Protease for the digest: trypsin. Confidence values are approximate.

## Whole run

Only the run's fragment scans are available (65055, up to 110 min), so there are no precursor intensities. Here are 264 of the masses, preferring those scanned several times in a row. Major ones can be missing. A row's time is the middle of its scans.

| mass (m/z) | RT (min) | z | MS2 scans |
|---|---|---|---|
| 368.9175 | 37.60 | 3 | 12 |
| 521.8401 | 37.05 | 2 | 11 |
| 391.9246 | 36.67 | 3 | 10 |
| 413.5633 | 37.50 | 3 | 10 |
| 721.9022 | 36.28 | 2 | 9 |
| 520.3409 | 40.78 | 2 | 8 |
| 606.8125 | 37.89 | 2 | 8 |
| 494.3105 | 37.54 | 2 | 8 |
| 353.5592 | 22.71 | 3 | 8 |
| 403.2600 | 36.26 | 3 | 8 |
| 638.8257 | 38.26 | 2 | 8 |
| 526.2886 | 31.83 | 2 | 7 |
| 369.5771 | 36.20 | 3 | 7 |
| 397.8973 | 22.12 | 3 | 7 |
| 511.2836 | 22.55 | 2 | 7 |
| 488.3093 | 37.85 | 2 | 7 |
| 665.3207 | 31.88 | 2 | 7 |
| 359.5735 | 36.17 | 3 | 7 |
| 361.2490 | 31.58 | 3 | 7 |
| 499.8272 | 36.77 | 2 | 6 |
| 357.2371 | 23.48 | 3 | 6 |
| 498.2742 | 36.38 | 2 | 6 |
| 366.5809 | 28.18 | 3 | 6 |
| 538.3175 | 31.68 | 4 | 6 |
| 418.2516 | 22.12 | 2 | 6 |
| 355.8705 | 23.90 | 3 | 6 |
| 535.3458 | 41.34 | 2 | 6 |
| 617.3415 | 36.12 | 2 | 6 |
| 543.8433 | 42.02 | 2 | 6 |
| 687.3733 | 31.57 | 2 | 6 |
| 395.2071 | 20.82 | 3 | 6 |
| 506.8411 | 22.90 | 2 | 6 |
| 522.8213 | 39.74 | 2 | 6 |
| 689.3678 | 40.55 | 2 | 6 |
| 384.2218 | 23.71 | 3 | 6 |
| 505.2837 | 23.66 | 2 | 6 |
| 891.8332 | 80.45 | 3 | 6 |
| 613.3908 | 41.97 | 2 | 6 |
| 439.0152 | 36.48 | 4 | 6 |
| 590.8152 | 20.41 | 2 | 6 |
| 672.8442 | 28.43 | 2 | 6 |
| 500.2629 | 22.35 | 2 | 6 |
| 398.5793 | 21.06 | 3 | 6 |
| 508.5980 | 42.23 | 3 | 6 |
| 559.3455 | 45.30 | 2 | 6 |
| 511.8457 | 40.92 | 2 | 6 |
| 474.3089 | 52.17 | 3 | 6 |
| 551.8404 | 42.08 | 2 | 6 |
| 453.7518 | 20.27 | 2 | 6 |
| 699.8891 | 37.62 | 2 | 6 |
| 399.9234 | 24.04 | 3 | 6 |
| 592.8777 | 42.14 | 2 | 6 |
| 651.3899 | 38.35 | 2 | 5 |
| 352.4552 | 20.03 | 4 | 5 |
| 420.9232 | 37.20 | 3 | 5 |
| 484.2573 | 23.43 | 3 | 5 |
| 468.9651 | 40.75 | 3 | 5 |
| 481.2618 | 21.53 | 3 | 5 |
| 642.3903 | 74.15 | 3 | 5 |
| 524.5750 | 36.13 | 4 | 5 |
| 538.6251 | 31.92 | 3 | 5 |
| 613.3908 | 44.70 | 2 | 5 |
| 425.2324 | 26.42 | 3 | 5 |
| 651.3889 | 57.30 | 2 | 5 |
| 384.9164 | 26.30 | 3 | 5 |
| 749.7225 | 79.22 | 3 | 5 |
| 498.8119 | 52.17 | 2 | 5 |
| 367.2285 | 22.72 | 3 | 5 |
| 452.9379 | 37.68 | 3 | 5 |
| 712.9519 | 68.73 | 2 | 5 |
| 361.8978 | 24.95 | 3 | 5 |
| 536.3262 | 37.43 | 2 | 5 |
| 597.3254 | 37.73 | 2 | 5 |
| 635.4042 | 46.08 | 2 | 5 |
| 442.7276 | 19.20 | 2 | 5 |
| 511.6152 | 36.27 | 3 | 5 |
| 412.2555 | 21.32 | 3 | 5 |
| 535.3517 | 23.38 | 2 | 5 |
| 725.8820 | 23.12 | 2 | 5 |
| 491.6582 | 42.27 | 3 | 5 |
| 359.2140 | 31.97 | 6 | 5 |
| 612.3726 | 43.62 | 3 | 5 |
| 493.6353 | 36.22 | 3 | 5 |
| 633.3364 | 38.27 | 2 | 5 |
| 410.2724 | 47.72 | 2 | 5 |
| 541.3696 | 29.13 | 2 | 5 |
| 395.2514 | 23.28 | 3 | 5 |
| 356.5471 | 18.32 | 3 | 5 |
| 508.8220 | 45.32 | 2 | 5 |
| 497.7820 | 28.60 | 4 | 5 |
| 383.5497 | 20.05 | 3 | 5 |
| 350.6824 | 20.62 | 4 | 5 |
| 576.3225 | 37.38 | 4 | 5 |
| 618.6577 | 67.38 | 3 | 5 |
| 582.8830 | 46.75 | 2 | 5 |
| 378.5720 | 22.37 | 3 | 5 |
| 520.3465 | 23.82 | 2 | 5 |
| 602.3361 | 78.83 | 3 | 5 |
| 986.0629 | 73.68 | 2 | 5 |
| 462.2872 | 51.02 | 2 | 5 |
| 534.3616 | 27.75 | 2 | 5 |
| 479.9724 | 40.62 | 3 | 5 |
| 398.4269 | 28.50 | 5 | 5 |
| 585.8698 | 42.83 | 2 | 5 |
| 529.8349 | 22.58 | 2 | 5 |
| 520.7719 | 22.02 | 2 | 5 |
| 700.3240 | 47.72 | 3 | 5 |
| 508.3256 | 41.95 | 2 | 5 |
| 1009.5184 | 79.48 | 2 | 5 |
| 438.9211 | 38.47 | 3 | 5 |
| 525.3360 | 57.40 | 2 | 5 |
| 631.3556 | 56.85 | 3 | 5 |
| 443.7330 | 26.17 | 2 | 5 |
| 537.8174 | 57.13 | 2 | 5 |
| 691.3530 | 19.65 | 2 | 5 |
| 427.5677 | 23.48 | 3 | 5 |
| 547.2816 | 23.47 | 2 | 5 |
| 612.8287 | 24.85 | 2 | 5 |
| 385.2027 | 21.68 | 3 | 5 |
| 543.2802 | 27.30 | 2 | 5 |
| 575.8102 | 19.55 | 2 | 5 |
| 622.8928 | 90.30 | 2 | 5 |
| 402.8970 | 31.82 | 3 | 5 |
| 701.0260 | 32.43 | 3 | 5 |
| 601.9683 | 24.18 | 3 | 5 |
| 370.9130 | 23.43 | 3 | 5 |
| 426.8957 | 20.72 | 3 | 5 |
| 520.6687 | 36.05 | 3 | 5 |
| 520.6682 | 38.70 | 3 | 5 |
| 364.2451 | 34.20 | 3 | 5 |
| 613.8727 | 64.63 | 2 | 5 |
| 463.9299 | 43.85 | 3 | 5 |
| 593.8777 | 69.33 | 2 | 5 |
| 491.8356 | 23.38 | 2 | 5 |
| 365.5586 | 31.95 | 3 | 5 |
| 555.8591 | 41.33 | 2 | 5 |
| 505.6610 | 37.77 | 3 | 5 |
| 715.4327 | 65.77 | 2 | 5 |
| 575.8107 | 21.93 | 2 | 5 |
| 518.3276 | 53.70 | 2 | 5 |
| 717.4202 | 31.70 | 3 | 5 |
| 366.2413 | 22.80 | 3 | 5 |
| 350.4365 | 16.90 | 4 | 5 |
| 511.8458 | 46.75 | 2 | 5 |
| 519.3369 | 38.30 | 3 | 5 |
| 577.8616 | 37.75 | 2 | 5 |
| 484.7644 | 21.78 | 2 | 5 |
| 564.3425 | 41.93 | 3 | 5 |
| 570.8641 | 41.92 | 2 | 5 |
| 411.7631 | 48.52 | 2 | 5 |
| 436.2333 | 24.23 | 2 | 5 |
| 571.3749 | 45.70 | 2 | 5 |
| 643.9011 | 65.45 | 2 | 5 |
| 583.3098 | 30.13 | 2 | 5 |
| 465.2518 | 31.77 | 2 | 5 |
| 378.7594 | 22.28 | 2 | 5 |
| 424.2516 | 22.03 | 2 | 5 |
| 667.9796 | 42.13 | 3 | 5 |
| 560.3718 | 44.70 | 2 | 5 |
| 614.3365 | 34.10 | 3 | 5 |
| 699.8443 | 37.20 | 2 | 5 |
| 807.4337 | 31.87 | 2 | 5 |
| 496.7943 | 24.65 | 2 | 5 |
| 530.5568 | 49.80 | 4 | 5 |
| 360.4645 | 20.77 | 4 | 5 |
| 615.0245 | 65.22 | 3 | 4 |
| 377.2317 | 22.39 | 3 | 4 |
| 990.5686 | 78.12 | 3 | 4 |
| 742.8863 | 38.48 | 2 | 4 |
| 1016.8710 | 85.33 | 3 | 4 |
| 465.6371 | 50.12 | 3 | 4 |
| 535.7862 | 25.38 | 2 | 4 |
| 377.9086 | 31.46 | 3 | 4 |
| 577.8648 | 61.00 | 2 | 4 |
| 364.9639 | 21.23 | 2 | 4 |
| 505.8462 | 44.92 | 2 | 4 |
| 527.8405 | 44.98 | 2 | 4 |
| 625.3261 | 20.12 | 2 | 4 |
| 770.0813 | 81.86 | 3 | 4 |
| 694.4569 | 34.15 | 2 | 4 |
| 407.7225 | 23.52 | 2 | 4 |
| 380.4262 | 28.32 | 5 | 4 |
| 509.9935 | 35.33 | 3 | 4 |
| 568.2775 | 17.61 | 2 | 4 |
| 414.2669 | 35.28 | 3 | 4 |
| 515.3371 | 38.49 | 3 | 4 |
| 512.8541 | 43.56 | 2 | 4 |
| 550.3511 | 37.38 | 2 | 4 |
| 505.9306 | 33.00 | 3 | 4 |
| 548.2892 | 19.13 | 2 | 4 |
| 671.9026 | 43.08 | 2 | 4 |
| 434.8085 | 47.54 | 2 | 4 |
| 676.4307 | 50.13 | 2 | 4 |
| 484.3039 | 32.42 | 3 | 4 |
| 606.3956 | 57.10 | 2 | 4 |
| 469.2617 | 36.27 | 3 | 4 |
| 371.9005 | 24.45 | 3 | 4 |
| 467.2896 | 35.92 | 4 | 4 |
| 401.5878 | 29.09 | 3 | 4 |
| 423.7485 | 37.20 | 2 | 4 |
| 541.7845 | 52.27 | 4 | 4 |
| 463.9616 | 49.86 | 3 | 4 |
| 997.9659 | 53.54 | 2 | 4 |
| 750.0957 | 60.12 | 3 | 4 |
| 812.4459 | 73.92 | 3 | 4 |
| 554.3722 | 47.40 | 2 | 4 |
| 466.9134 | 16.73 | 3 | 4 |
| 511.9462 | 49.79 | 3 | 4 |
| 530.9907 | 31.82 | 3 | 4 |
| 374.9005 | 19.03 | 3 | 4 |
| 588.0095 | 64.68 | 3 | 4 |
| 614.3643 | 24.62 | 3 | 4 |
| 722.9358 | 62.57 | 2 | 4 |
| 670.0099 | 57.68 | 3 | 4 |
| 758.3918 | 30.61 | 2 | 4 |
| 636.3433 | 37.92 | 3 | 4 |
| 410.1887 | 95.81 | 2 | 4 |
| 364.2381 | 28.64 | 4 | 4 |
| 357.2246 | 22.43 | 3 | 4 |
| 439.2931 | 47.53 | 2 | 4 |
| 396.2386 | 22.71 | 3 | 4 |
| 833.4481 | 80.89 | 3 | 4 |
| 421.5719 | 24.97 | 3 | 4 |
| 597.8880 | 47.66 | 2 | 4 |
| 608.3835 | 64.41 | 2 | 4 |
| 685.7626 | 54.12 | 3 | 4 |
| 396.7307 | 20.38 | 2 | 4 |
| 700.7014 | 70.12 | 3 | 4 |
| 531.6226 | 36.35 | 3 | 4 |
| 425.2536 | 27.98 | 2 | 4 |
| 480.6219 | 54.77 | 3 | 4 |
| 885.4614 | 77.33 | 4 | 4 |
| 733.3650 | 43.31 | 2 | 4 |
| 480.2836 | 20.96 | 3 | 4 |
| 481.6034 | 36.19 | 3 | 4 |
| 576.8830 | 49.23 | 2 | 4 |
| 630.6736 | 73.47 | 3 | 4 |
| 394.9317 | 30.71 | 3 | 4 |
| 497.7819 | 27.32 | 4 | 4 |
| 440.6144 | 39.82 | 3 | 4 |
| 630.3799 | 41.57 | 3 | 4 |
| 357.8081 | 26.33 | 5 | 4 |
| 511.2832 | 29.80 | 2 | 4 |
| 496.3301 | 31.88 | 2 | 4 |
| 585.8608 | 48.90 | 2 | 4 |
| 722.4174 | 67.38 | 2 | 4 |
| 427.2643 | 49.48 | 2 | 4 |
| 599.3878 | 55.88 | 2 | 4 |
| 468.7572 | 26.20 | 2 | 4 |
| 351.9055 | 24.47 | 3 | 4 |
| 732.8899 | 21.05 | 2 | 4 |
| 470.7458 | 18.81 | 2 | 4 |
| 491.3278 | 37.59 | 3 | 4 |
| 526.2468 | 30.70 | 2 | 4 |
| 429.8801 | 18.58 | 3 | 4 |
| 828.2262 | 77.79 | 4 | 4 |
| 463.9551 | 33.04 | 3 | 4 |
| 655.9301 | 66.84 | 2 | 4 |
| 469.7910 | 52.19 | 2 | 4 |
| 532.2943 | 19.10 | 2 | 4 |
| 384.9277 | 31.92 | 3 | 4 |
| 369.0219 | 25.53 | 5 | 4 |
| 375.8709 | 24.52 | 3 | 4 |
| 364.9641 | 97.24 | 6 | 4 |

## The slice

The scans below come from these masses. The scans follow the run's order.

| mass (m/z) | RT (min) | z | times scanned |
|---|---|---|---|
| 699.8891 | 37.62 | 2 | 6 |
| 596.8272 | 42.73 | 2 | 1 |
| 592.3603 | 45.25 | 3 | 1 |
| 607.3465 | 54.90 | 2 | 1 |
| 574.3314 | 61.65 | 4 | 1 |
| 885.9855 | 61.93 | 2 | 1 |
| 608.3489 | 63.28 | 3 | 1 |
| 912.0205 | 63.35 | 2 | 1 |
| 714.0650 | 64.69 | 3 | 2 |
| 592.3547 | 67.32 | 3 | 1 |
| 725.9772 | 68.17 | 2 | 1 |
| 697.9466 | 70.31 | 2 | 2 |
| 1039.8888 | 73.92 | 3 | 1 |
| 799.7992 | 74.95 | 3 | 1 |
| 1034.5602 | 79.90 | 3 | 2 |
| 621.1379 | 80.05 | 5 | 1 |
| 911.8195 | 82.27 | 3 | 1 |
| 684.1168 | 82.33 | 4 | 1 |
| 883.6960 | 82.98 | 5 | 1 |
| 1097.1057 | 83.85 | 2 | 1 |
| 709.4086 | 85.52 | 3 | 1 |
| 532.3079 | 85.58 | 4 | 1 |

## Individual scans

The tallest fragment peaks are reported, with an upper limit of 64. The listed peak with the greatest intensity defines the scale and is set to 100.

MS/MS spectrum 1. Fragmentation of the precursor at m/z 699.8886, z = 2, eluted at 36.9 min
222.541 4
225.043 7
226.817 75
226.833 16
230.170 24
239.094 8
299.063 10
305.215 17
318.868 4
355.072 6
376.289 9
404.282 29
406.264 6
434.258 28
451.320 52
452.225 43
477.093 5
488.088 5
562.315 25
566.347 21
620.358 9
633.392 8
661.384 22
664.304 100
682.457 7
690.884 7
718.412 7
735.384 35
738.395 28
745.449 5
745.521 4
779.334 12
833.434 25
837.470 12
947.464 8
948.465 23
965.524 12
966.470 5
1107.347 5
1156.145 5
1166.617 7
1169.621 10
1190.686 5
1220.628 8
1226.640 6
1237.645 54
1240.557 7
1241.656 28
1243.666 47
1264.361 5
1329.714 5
What each peak is: y1 = 451.320, y2 = 566.347, y4 = 738.395, y5 = 837.470, y6 = 965.524, b1 = 434.258, b2 = 562.315, b3 = 661.384, b4 = 718.412, b5 = 833.434, b6 = 948.465, a1 = 406.264, a3 = 633.392, prec-H2O^2 = 690.884, whole tag = 305.215
Best candidate: (+304.21)-EQVGDDK(+304.21), probability 0.99
Probably co-isolated: (+304.21)-VTDDPDYNR [z=2] - y3 = 452.225, b3 = 620.358, y5 = 664.304, b4 = 735.384, y6 = 779.334, b6 = 947.464

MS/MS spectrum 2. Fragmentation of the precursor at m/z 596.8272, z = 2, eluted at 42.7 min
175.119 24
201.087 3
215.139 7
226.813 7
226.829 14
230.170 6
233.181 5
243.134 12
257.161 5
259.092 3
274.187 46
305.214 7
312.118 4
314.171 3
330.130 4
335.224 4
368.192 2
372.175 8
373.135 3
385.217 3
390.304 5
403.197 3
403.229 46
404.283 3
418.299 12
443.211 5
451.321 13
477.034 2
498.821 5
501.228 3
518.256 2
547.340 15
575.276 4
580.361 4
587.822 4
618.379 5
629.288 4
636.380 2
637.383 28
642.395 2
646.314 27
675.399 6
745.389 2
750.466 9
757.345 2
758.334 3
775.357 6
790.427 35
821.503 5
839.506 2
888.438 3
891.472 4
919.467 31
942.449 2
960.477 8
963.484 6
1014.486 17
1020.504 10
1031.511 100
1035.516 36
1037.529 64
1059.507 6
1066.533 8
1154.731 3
What each peak is: y1 = 175.119, y2 = 274.187, y3 = 403.229, y4 = 518.256, y5 = 575.276, y6 = 646.314, y7 = 775.357, b1 = 418.299, b2 = 547.340, b3 = 618.379, b4 = 675.399, b5 = 790.427, b6 = 919.467, y2-NH3 = 257.161, y3-H2O = 385.217, y4-NH3 = 501.228, y6-NH3 = 629.288, y7-H2O = 757.345, y7-NH3 = 758.334, a1 = 390.304, a6 = 891.472, prec-H2O^2 = 587.822, int(EAGD) = 373.135, whole tag = 305.214
Best candidate: (+304.21)-LEAGDEVR, probability 0.99

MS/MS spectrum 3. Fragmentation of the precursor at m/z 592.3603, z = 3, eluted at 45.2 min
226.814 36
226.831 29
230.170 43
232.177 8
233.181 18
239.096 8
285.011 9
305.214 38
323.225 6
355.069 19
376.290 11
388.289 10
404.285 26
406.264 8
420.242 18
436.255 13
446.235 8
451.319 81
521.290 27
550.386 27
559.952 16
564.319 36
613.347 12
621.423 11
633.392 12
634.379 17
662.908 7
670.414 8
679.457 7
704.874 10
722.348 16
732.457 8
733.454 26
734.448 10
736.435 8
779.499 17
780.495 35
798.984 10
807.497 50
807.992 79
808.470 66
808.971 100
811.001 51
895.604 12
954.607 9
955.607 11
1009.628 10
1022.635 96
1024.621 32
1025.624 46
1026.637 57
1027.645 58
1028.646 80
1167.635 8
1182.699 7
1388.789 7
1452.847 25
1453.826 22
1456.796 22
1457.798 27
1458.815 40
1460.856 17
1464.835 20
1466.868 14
What each peak is: y1 = 451.319, y2 = 550.386, y3 = 621.423, y7^2 = 670.414, b1 = 436.255, b4 = 722.348, b6^2 = 613.347, y6-NH3^2 = 633.392, whole tag = 305.214
Best candidate: (+304.21)-MGNDK(+304.21)AVK(+304.21), probability 0.90

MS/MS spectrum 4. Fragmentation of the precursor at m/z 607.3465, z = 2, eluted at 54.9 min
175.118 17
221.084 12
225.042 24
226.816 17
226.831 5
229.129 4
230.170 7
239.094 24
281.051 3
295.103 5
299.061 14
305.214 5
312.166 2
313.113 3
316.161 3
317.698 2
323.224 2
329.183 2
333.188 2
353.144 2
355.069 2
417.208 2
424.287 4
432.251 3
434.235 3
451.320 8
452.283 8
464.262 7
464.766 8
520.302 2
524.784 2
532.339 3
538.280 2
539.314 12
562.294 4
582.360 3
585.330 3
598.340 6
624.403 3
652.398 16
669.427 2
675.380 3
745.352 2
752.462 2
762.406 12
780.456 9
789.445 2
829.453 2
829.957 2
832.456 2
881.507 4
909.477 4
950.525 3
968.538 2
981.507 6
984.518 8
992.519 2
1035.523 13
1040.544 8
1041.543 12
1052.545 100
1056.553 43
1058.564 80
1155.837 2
What each peak is: y1 = 175.118, y3 = 333.188, y4 = 434.235, y5 = 562.294, y6 = 675.380, y7 = 762.406, b1 = 452.283, b2 = 539.314, b3 = 652.398, b4 = 780.456, b5 = 881.507, b6 = 968.538, y2-NH3 = 229.129, y3-NH3 = 316.161, y4-NH3 = 417.208, b6-H2O = 950.525, a1 = 424.287, a3 = 624.403, a4 = 752.462, prec-H2O^2 = 598.340, int(SLQ) = 329.183, whole tag = 305.214
Best candidate: (+304.21)-FSLQTSAR, probability 0.99

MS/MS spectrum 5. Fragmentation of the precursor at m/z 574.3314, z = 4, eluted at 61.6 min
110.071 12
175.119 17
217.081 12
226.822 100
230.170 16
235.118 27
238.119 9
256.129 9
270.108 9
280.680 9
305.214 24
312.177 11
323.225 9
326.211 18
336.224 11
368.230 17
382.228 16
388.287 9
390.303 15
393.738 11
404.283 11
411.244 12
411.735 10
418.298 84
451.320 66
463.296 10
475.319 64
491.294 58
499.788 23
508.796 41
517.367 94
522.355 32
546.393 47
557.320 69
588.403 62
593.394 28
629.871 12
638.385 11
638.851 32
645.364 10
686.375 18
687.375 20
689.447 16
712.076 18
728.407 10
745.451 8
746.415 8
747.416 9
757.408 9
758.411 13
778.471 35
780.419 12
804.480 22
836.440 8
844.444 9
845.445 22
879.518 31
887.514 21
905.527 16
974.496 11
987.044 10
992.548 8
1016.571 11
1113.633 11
What each peak is: y1 = 451.320, y2 = 522.355, y3 = 593.394, y5 = 778.471, y6 = 879.518, y7 = 1016.571, y7^2 = 508.796, y8 = 1113.633, y8^2 = 557.320, y9^2 = 638.851, b1 = 418.298, b2 = 517.367, b3 = 588.403, b4 = 689.447, b5 = 804.480, b6 = 905.527, y7-H2O^2 = 499.788, y13-NH3^2 = 845.445, b6-H2O = 887.514, a1 = 390.303, int(TD) = 217.081, int(PH) = 235.118, immonium H = 110.071, whole tag = 305.214
Best candidate: (+304.21)-LVATDTIYPHTGQAAK(+304.21), probability 0.99
Probably co-isolated: (+304.21)-WPGTESAFQVHR [z=3] - y1 = 175.119, y2 = 312.177, y3 = 411.244, b3 = 645.364, y5 = 686.375, b4 = 746.415, y6 = 757.408, y7 = 844.444

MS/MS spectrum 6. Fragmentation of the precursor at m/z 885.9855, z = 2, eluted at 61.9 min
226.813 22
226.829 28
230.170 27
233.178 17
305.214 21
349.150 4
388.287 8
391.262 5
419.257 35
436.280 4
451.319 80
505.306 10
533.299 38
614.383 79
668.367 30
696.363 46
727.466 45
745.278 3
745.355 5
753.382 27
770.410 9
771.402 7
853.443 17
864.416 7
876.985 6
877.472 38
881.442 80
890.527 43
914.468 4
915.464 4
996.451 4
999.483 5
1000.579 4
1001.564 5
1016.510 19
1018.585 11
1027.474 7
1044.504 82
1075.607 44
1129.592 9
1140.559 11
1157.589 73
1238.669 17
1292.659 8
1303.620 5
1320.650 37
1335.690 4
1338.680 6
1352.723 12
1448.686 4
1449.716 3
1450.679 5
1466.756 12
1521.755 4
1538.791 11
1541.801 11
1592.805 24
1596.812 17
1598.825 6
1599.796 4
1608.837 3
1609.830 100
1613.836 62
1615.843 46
What each peak is: y1 = 451.319, y2 = 614.383, y3 = 727.466, y4 = 890.527, y5 = 1018.585, y6 = 1075.607, y7 = 1238.669, y8 = 1352.723, b1 = 419.257, b2 = 533.299, b3 = 696.363, b4 = 753.382, b5 = 881.442, b6 = 1044.504, b7 = 1157.589, b8 = 1320.650, y5-NH3 = 1001.564, y8-NH3 = 1335.690, b5-NH3 = 864.416, b6-NH3 = 1027.474, b7-NH3 = 1140.559, b8-NH3 = 1303.620, a1 = 391.262, a2 = 505.306, a3 = 668.367, a5 = 853.443, a6 = 1016.510, a7 = 1129.592, a8 = 1292.659, prec-H2O^2 = 876.985, prec-NH3^2 = 877.472, int(YGQ) = 349.150, whole tag = 305.214
Best candidate: (+304.21)-NNYGQYLYK(+304.21), probability 0.99

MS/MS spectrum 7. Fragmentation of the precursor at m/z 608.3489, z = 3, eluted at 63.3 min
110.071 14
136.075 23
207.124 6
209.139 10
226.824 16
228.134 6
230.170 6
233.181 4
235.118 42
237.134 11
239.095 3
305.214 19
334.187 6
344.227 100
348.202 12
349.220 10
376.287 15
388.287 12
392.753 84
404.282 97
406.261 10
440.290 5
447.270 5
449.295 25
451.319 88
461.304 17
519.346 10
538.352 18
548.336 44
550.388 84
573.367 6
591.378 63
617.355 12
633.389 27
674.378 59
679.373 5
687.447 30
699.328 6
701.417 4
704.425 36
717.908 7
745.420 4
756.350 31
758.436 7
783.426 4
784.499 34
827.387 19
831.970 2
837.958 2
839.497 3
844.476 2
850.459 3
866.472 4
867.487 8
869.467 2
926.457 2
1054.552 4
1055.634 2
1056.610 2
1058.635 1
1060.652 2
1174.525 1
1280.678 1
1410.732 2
What each peak is: y1 = 451.319, y2 = 550.388, y3 = 687.447, y3^2 = 344.227, y4 = 784.499, y4^2 = 392.753, y5^2 = 449.295, b1 = 404.282, b2 = 461.304, b3 = 548.336, b4 = 699.328, b5 = 756.350, b6 = 827.387, b7 = 926.457, a1 = 376.287, int(PH-CO) = 207.124, int(HV-CO) = 209.139, int(GAV) = 228.134, int(PH) = 235.118, int(HV) = 237.134, int(PHV) = 334.187, int(LPH) = 348.202, int(VLPH) = 447.270, immonium H = 110.071, whole tag = 305.214
Best candidate: (+304.21)-VGSC(+47.98)GAVLPHVK(+304.21), probability 0.90

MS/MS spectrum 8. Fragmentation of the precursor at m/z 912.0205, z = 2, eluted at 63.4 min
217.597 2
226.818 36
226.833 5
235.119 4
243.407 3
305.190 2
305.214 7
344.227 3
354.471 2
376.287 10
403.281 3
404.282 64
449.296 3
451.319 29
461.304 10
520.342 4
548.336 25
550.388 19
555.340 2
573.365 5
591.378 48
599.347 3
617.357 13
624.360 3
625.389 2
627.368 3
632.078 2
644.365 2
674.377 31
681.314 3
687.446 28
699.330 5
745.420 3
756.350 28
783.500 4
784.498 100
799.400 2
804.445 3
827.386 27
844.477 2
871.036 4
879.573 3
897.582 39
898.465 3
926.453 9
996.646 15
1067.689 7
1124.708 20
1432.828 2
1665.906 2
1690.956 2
The same neutral mass as scan 7, in a different charge state and at about the same time. Shared peaks include scan 7's b4, b5, b6, b7, y1, y2, y3 and y4.
What each peak is: y1 = 451.319, y2 = 550.388, y3 = 687.446, y4 = 784.498, y5 = 897.582, y6 = 996.646, y7 = 1067.689, y8 = 1124.708, b1 = 404.282, b2 = 461.304, b3 = 548.336, b4 = 699.330, b5 = 756.350, b6 = 827.386, b7 = 926.453, b4-H2O = 681.314, a1 = 376.287, a3 = 520.342, a7 = 898.465, int(PH) = 235.119, whole tag = 305.214
Best candidate: (+304.21)-VGSC(+47.98)GAVLPHVK(+304.21), probability 0.90

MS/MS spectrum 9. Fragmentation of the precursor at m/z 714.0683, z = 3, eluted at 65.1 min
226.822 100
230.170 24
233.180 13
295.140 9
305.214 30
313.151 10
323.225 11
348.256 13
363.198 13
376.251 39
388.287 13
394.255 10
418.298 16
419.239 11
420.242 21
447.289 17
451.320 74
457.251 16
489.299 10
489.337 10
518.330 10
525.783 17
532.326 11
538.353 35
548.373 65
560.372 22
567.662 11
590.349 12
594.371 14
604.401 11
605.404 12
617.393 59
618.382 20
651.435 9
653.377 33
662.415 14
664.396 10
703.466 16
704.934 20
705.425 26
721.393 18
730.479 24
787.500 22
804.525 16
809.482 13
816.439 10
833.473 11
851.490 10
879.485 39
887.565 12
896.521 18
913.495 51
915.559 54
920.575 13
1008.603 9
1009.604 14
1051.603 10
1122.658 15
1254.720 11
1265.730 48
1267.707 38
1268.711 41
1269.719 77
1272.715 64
What each peak is: y1 = 451.320, y2 = 538.353, y3 = 653.377, y4 = 816.439, y5 = 913.495, y5^2 = 457.251, b1 = 376.251, b2 = 447.289, b3 = 560.372, b4 = 617.393, b5 = 730.479, b6 = 787.500, b7 = 915.559, a1 = 348.256, a7 = 887.565, int(PTN-H2O) = 295.140, int(PTN) = 313.151, whole tag = 305.214
Best candidate: (+304.21)-AALGLGQPTNPYDSK(+304.21), probability 0.99

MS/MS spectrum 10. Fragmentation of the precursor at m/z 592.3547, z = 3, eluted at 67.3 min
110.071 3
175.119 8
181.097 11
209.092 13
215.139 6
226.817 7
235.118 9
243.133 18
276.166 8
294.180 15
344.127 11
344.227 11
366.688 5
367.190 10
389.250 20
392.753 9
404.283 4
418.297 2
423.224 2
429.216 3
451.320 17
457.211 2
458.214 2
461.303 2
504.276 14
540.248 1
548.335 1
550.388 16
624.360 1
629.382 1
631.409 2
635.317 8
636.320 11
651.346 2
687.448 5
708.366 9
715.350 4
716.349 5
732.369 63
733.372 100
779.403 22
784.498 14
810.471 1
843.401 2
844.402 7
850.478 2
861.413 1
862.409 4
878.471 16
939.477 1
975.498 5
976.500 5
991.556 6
Against scan 7, the neutral mass is about 47.98 Da lighter. The peaks in common include that scan's b2, b3, y1, y2, y3, y3^2, y4 and y4^2. Moved by the same mass: scan 7's b4 to 651.346, b5 to 708.366, b6 to 779.403, b7 to 878.471.
What each peak is: y1 = 451.320, y2 = 550.388, y3 = 687.448, y3^2 = 344.227, y4 = 784.498, y4^2 = 392.753, b1 = 404.283, b2 = 461.303, b3 = 548.335, b4 = 651.346, b5 = 708.366, b6 = 779.403, b7 = 878.471, b8 = 991.556, a7 = 850.478, immonium H = 110.071
Best candidate: (+304.21)-VGSCGAVLPHVK(+304.21), probability 0.99

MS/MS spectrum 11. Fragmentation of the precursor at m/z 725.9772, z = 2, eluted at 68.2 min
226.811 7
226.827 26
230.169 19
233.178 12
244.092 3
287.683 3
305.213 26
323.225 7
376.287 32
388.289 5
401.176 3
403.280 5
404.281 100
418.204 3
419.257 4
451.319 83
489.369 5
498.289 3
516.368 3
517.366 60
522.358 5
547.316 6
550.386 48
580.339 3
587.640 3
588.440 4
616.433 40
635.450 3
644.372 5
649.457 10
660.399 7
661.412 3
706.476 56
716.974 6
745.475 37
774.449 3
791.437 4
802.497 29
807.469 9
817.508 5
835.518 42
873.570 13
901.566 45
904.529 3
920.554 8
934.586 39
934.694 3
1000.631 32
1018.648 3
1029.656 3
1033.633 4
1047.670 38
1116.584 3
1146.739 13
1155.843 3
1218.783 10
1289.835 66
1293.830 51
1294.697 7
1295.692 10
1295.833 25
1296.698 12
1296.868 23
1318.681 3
What each peak is: y1 = 451.319, y2 = 550.386, y3 = 649.457, y4 = 706.476, y5 = 835.518, y6 = 934.586, y7 = 1047.670, b1 = 404.281, b2 = 517.366, b3 = 616.433, b4 = 745.475, b5 = 802.497, b6 = 901.566, b7 = 1000.631, y5-H2O = 817.508, y7-H2O = 1029.656, a1 = 376.287, a2 = 489.369, a3 = 588.440, a6 = 873.570, prec-H2O^2 = 716.974, whole tag = 305.213
Best candidate: (+304.21)-VIVEGVVK(+304.21), probability 0.99
Probably co-isolated: (+304.21)-NQIFLINER [z=2] - y3 = 418.204, b2 = 547.316, y5 = 644.372, b3 = 660.399, y6 = 791.437, b4 = 807.469, b5 = 920.554, b6 = 1033.633

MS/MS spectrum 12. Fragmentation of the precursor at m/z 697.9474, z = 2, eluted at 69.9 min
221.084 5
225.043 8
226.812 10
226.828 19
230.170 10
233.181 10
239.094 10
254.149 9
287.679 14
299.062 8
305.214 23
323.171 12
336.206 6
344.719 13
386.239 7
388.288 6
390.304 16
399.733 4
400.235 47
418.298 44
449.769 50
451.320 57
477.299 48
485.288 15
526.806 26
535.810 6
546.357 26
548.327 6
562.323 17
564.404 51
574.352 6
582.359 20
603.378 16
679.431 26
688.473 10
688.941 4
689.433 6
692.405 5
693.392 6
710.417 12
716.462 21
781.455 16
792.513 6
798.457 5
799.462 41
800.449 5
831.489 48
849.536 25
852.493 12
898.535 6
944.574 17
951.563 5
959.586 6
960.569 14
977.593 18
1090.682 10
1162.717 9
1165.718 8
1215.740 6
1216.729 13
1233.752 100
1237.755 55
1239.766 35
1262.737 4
What each peak is: y1 = 451.320, y2 = 564.404, y3 = 679.431, y4 = 792.513, y5 = 849.536, y6 = 977.593, b1 = 418.298, b2 = 546.357, b3 = 603.378, b4 = 716.462, b5 = 831.489, b6 = 944.574, y6-H2O = 959.586, y6-NH3 = 960.569, a1 = 390.304, prec-H2O^2 = 688.941, prec-NH3^2 = 689.433, whole tag = 305.214
Best candidate: (+304.21)-LQGIDLK(+304.21), probability 0.95

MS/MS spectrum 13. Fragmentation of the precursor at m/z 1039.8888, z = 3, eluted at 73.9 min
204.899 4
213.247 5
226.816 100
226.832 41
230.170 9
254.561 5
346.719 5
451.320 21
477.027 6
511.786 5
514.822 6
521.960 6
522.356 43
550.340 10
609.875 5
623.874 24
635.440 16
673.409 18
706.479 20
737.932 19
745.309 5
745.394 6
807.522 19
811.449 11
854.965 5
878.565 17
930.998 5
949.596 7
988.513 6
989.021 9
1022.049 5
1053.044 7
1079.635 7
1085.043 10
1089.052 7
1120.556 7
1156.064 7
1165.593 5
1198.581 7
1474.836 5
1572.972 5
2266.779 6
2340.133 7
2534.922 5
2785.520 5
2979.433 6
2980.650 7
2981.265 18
What each peak is: y1 = 451.320, y2 = 522.356, y3 = 635.440, y4 = 706.479, y5 = 807.522, y6 = 878.565, y7 = 949.596, b4^2 = 514.822, b5^2 = 550.340, b6^2 = 623.874, b7^2 = 673.409, b8^2 = 737.932, b9^2 = 811.449, b10^2 = 854.965, b14^2 = 1085.043, b15^2 = 1120.556, b16^2 = 1156.064
Best candidate: (+304.21)-SK(+304.21)GFAFVEM(+15.99)STDDEAATAIAK(+304.21), probability 0.99

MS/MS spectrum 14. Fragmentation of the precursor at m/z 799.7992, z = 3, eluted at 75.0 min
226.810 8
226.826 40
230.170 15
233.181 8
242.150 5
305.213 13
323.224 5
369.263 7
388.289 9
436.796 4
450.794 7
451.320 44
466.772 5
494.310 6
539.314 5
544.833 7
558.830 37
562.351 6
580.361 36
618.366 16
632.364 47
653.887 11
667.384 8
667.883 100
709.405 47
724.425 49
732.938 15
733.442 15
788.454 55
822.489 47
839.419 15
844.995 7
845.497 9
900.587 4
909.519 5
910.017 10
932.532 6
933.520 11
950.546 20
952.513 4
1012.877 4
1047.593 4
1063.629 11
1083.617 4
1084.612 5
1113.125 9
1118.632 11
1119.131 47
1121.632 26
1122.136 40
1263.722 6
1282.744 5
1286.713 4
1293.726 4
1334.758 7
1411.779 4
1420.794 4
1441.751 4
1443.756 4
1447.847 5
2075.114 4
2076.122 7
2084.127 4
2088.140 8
What each peak is: y1 = 451.320, y2 = 580.361, y3 = 709.405, y4 = 822.489, y5 = 950.546, y6 = 1063.629, b1^2 = 369.263, b2 = 900.587, b2^2 = 450.794, b3^2 = 494.310, b4^2 = 558.830, b5 = 1263.722, b5^2 = 632.364, b6 = 1334.758, b6^2 = 667.883, b7 = 1447.847, b7^2 = 724.425, b8^2 = 788.454, b9^2 = 844.995, b10^2 = 909.519, y2-H2O = 562.351, y5-H2O = 932.532, y5-NH3 = 933.520, y5-H2O^2 = 466.772, int(LQ) = 242.150, whole tag = 305.213, b9^2 13C = 845.497, b10^2 13C = 910.017
Best candidate: (+304.21)-K(+304.21)YSEFALQLEEK(+304.21), probability 0.99

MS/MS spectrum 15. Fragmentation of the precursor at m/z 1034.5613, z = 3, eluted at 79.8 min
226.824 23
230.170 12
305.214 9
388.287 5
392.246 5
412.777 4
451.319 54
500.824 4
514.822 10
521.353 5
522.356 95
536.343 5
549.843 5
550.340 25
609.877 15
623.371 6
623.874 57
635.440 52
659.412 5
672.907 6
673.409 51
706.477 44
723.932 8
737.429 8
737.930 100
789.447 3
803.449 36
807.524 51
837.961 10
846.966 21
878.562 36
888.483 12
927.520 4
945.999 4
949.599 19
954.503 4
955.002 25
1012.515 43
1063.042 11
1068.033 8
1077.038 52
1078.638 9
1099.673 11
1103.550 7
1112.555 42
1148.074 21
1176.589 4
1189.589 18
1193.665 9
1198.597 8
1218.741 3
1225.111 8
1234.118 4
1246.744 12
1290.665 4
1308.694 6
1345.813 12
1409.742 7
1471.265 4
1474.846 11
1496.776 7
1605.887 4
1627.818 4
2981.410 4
Relative to scan 13, this peptide measures about 15.98 Da lighter. Shared peaks include scan 13's b8^2, y1, y2, y3, y4, y5, y6 and y7. Moved by the same mass, divided by the ion's charge: that scan's b9^2 to 803.449, b10^2 to 846.966, b14^2 to 1077.038, b15^2 to 1112.555, b16^2 to 1148.074.
What each peak is: y1 = 451.319, y2 = 522.356, y3 = 635.440, y4 = 706.477, y5 = 807.524, y6 = 878.562, y7 = 949.599, y8 = 1078.638, y9 = 1193.665, y10 = 1308.694, y11 = 1409.742, y12 = 1496.776, y13 = 1627.818, b1 = 392.246, b2^2 = 412.777, b4^2 = 514.822, b5 = 1099.673, b5^2 = 550.340, b6 = 1246.744, b6^2 = 623.874, b7 = 1345.813, b7^2 = 673.409, b8 = 1474.846, b8^2 = 737.930, b9 = 1605.887, b9^2 = 803.449, b10^2 = 846.966, b12^2 = 955.002, b13^2 = 1012.515, b14^2 = 1077.038, b15^2 = 1112.555, b16^2 = 1148.074, b17^2 = 1198.597, b18^2 = 1234.118, b19^2 = 1290.665, b10-H2O^2 = 837.961, b11-H2O^2 = 888.483, b12-H2O^2 = 945.999, b14-H2O^2 = 1068.033, b15-H2O^2 = 1103.550, b17-H2O^2 = 1189.589, b18-H2O^2 = 1225.111, a6 = 1218.741, whole tag = 305.214
Best candidate: (+304.21)-SK(+304.21)GFAFVEMSTDDEAATAIAK(+304.21), probability 0.99

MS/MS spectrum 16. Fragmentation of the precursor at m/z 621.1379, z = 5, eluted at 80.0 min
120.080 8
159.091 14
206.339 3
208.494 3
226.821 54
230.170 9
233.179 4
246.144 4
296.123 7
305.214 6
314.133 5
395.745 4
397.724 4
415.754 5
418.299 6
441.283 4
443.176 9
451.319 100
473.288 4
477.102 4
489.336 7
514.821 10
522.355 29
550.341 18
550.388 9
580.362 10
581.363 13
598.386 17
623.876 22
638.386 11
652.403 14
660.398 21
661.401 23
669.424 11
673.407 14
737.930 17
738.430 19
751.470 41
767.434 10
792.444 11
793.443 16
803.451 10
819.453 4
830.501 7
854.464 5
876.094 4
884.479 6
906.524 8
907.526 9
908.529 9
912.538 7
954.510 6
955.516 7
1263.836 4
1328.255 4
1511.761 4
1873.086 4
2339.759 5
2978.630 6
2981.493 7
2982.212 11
Same neutral mass as scan 15, in a different charge state and at about the same time. Shared peaks include that scan's b4^2, b5^2, b6^2, b7^2, b8^2, b9^2, y1 and y2.
What each peak is: y1 = 451.319, y2 = 522.355, b4^2 = 514.821, b5^2 = 550.341, b6^2 = 623.876, b7^2 = 673.407, b8^2 = 737.930, b9^2 = 803.451, immonium F = 120.080, whole tag = 305.214, b8^2 13C = 738.430
Best candidate: (+304.21)-SK(+304.21)GFAFVEMSTDDEAATAIAK(+304.21), probability 0.90

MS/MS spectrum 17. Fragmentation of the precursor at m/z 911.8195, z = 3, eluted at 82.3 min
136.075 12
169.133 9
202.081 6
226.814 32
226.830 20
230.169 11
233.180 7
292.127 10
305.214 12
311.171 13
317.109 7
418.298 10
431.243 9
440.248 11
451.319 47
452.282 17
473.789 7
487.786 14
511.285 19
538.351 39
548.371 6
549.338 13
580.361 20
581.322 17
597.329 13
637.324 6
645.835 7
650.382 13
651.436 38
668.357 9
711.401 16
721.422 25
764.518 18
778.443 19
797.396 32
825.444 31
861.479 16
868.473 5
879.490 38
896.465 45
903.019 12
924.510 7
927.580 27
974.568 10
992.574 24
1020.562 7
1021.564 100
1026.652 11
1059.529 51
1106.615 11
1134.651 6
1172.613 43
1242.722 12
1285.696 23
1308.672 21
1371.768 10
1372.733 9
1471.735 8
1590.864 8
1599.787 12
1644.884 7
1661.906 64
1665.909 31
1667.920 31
What each peak is: y1 = 451.319, y2 = 580.361, y3 = 711.401, y4 = 825.444, y5 = 924.510, y6 = 1021.564, y6^2 = 511.285, y7 = 1134.651, b1 = 418.298, b2 = 549.338, b3 = 650.382, b4 = 721.422, b5 = 778.443, b6 = 879.490, b7 = 992.574, b8 = 1106.615, b10 = 1308.672, b11 = 1471.735, b12 = 1599.787, b6-H2O = 861.479, b7-H2O = 974.568, int(PVN) = 311.171, int(NSD) = 317.109, immonium Y = 136.075, whole tag = 305.214
Best candidate: (+304.21)-LMTAGTLNSDYQIPVNMEK(+304.21), probability 0.99

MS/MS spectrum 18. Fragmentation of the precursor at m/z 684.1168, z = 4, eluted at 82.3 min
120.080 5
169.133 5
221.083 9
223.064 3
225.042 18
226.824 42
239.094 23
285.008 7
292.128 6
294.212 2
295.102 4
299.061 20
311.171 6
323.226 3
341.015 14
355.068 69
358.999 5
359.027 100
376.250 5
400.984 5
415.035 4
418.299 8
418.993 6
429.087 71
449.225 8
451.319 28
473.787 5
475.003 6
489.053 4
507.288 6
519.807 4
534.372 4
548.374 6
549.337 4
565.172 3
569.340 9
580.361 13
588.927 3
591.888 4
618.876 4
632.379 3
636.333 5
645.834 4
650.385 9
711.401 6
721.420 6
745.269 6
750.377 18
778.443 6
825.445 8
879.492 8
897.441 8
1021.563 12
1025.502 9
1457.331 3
Same neutral mass as scan 17, at another charge and at about the same time. Shared peaks include scan 17's b4, b5, b6, y1, y2, y3, y4 and y6.
What each peak is: y1 = 451.319, y2 = 580.361, y3 = 711.401, y4 = 825.445, y6 = 1021.563, b1 = 418.299, b2 = 549.337, b3 = 650.385, b4 = 721.420, b5 = 778.443, b6 = 879.492, b3-H2O = 632.379
Best candidate: (+304.21)-LMTAGTLNSDYQIPVNMEK(+304.21), probability 0.99

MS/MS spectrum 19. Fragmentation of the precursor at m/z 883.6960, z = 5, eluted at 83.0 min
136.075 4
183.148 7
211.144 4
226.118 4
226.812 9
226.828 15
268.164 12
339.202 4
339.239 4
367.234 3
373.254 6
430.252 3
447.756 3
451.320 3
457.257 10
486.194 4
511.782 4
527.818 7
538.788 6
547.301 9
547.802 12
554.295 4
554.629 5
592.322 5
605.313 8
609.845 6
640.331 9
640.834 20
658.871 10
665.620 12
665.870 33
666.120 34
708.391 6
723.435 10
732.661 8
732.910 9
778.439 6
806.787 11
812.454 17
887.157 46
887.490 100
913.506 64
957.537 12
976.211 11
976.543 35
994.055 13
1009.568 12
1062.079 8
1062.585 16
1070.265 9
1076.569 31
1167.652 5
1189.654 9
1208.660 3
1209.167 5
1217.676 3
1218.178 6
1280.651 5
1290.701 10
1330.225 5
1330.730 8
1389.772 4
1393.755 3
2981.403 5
What each peak is: y3 = 373.254, y9 = 913.506, y9^2 = 457.257, y10 = 1076.569, y10^2 = 538.788, y11 = 1189.654, y12 = 1290.701, y13 = 1389.772, b7^2 = 527.818, b9^3 = 430.252, b13^3 = 554.295, b17^2 = 1062.079, b17^3 = 708.391, b19^3 = 778.439, b20^2 = 1217.676, b22^2 = 1330.225, b22^3 = 887.157, b25^3 = 976.211, b20-H2O^2 = 1208.660, b20-NH3^2 = 1209.167, int(PI-CO) = 183.148, int(PI) = 211.144, int(PQ) = 226.118, int(PIG) = 268.164, int(QPI) = 339.202, int(PIGV) = 367.234, immonium Y = 136.075, b13^3 13C = 554.629, b22^3 13C = 887.490, b25^3 13C = 976.543, b17^2 13C = 1062.585, b20^2 13C = 1218.178, b22^2 13C = 1330.730
Best candidate: (+304.21)-RLNTPPAPHGEGELIVHPITPQPIGVVTIYPGISADVVR, probability 0.90

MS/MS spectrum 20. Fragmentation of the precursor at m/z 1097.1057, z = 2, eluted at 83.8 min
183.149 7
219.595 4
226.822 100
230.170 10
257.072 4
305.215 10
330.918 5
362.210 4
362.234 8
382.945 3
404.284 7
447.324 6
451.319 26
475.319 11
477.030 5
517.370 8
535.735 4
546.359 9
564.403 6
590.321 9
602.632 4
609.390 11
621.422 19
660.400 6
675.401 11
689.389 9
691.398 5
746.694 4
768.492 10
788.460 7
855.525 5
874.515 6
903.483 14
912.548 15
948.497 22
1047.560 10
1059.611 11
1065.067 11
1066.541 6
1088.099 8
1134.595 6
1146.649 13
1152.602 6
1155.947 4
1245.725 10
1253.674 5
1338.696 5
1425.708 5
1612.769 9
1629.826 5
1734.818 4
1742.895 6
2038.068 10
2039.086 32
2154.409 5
What each peak is: y1 = 451.319, y2 = 564.403, y3 = 621.422, y4 = 768.492, y5 = 855.525, y6 = 912.548, y7 = 1059.611, y8 = 1146.649, y9 = 1245.725, b1 = 362.234, b2 = 475.319, b3 = 546.359, b4 = 675.401, b7 = 948.497, b8 = 1047.560, b9 = 1134.595, b11 = 1338.696, b12 = 1425.708, b14 = 1629.826, b15 = 1742.895, b14-NH3 = 1612.769, a2 = 447.324, prec-H2O^2 = 1088.099, whole tag = 305.215
Best candidate: (+304.21)-GLAQ(+0.98)GTDVSFGSFGLK(+304.21), probability 0.99

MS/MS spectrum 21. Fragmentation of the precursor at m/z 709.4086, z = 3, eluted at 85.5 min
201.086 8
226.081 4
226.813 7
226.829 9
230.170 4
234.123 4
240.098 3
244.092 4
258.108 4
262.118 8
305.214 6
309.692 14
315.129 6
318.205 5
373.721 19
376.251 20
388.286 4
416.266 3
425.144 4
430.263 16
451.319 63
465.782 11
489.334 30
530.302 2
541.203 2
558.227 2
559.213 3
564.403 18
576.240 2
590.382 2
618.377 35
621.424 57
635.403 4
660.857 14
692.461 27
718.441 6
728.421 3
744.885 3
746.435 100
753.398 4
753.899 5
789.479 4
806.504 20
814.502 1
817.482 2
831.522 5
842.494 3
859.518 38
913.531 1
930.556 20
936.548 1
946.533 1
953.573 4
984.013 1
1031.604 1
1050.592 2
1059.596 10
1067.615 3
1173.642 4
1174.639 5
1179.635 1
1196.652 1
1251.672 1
What each peak is: y1 = 451.319, y2 = 564.403, y3 = 621.424, y4 = 692.461, y5 = 806.504, y6 = 953.573, y7 = 1067.615, y8 = 1196.652, b1 = 376.251, b2 = 489.334, b3 = 618.377, b4 = 746.435, b5 = 859.518, b6 = 930.556, b7 = 1059.596, b8 = 1173.642, y5-NH3 = 789.479, y6-NH3 = 936.548, y7-NH3 = 1050.592, y8-NH3 = 1179.635, b4-H2O = 728.421, b5-NH3 = 842.494, b6-NH3 = 913.531, a3 = 590.382, a4 = 718.441, a5 = 831.522, a7 = 1031.604, int(AE) = 201.086, int(EN-H2O) = 226.081, int(NF-CO) = 234.123, int(EQ-H2O) = 240.098, int(EN) = 244.092, int(EQ) = 258.108, int(NF) = 262.118, int(AEN) = 315.129, whole tag = 305.214, b8 13C = 1174.639
Best candidate: (+304.21)-AIEQIAENFNAGLK(+304.21), probability 0.99

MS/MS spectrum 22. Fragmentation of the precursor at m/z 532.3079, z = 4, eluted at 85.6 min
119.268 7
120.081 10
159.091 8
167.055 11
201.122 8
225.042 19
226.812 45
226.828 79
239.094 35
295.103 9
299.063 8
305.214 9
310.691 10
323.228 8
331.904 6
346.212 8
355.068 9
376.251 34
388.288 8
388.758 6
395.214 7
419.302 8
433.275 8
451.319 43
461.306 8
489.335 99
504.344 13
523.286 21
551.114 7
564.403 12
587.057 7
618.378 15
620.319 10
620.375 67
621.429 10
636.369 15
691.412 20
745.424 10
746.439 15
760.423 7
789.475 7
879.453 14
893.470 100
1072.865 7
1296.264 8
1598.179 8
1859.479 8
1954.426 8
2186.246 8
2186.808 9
Same neutral mass as scan 21, in a different charge state and at about the same time. The peaks in common include scan 21's b1, b2, b3, b4, y1, y2 and y3.
What each peak is: y1 = 451.319, y2 = 564.403, y3 = 621.429, b1 = 376.251, b2 = 489.335, b3 = 618.378, b4 = 746.439, y5-NH3 = 789.475, immonium F = 120.081, whole tag = 305.214
Best candidate: (+304.21)-AIEQIAENFNAGLK(+304.21), probability 0.99

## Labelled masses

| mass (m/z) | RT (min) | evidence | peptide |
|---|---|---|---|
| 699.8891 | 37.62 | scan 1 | (+304.21)-EQVGDDK(+304.21) |
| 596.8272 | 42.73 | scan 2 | (+304.21)-LEAGDEVR |
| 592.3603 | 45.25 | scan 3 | (+304.21)-MGNDK(+304.21)AVK(+304.21) |
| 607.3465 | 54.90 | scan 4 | (+304.21)-FSLQTSAR |
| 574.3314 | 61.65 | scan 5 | (+304.21)-LVATDTIYPHTGQAAK(+304.21) |
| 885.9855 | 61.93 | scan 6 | (+304.21)-NNYGQYLYK(+304.21) |
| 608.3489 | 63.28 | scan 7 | (+304.21)-VGSC(+47.98)GAVLPHVK(+304.21) |
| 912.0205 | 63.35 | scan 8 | (+304.21)-VGSC(+47.98)GAVLPHVK(+304.21) |
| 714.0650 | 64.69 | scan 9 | (+304.21)-AALGLGQPTNPYDSK(+304.21) |
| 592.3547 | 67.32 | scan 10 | (+304.21)-VGSCGAVLPHVK(+304.21) |
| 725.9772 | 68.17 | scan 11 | (+304.21)-VIVEGVVK(+304.21) |
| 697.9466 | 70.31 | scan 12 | (+304.21)-LQGIDLK(+304.21) |
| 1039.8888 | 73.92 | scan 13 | (+304.21)-SK(+304.21)GFAFVEM(+15.99)STDDEAATAIAK(+304.21) |
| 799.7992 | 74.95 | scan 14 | (+304.21)-K(+304.21)YSEFALQLEEK(+304.21) |
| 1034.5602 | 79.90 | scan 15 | (+304.21)-SK(+304.21)GFAFVEMSTDDEAATAIAK(+304.21) |
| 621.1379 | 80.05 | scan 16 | (+304.21)-SK(+304.21)GFAFVEMSTDDEAATAIAK(+304.21) |
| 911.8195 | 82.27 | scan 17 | (+304.21)-LMTAGTLNSDYQIPVNMEK(+304.21) |
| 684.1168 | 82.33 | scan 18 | (+304.21)-LMTAGTLNSDYQIPVNMEK(+304.21) |
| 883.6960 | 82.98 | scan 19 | (+304.21)-RLNTPPAPHGEGELIVHPITPQPIGVVTIYPGISADVVR |
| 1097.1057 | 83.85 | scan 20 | (+304.21)-GLAQ(+0.98)GTDVSFGSFGLK(+304.21) |
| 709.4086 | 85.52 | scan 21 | (+304.21)-AIEQIAENFNAGLK(+304.21) |
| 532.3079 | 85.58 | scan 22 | (+304.21)-AIEQIAENFNAGLK(+304.21) |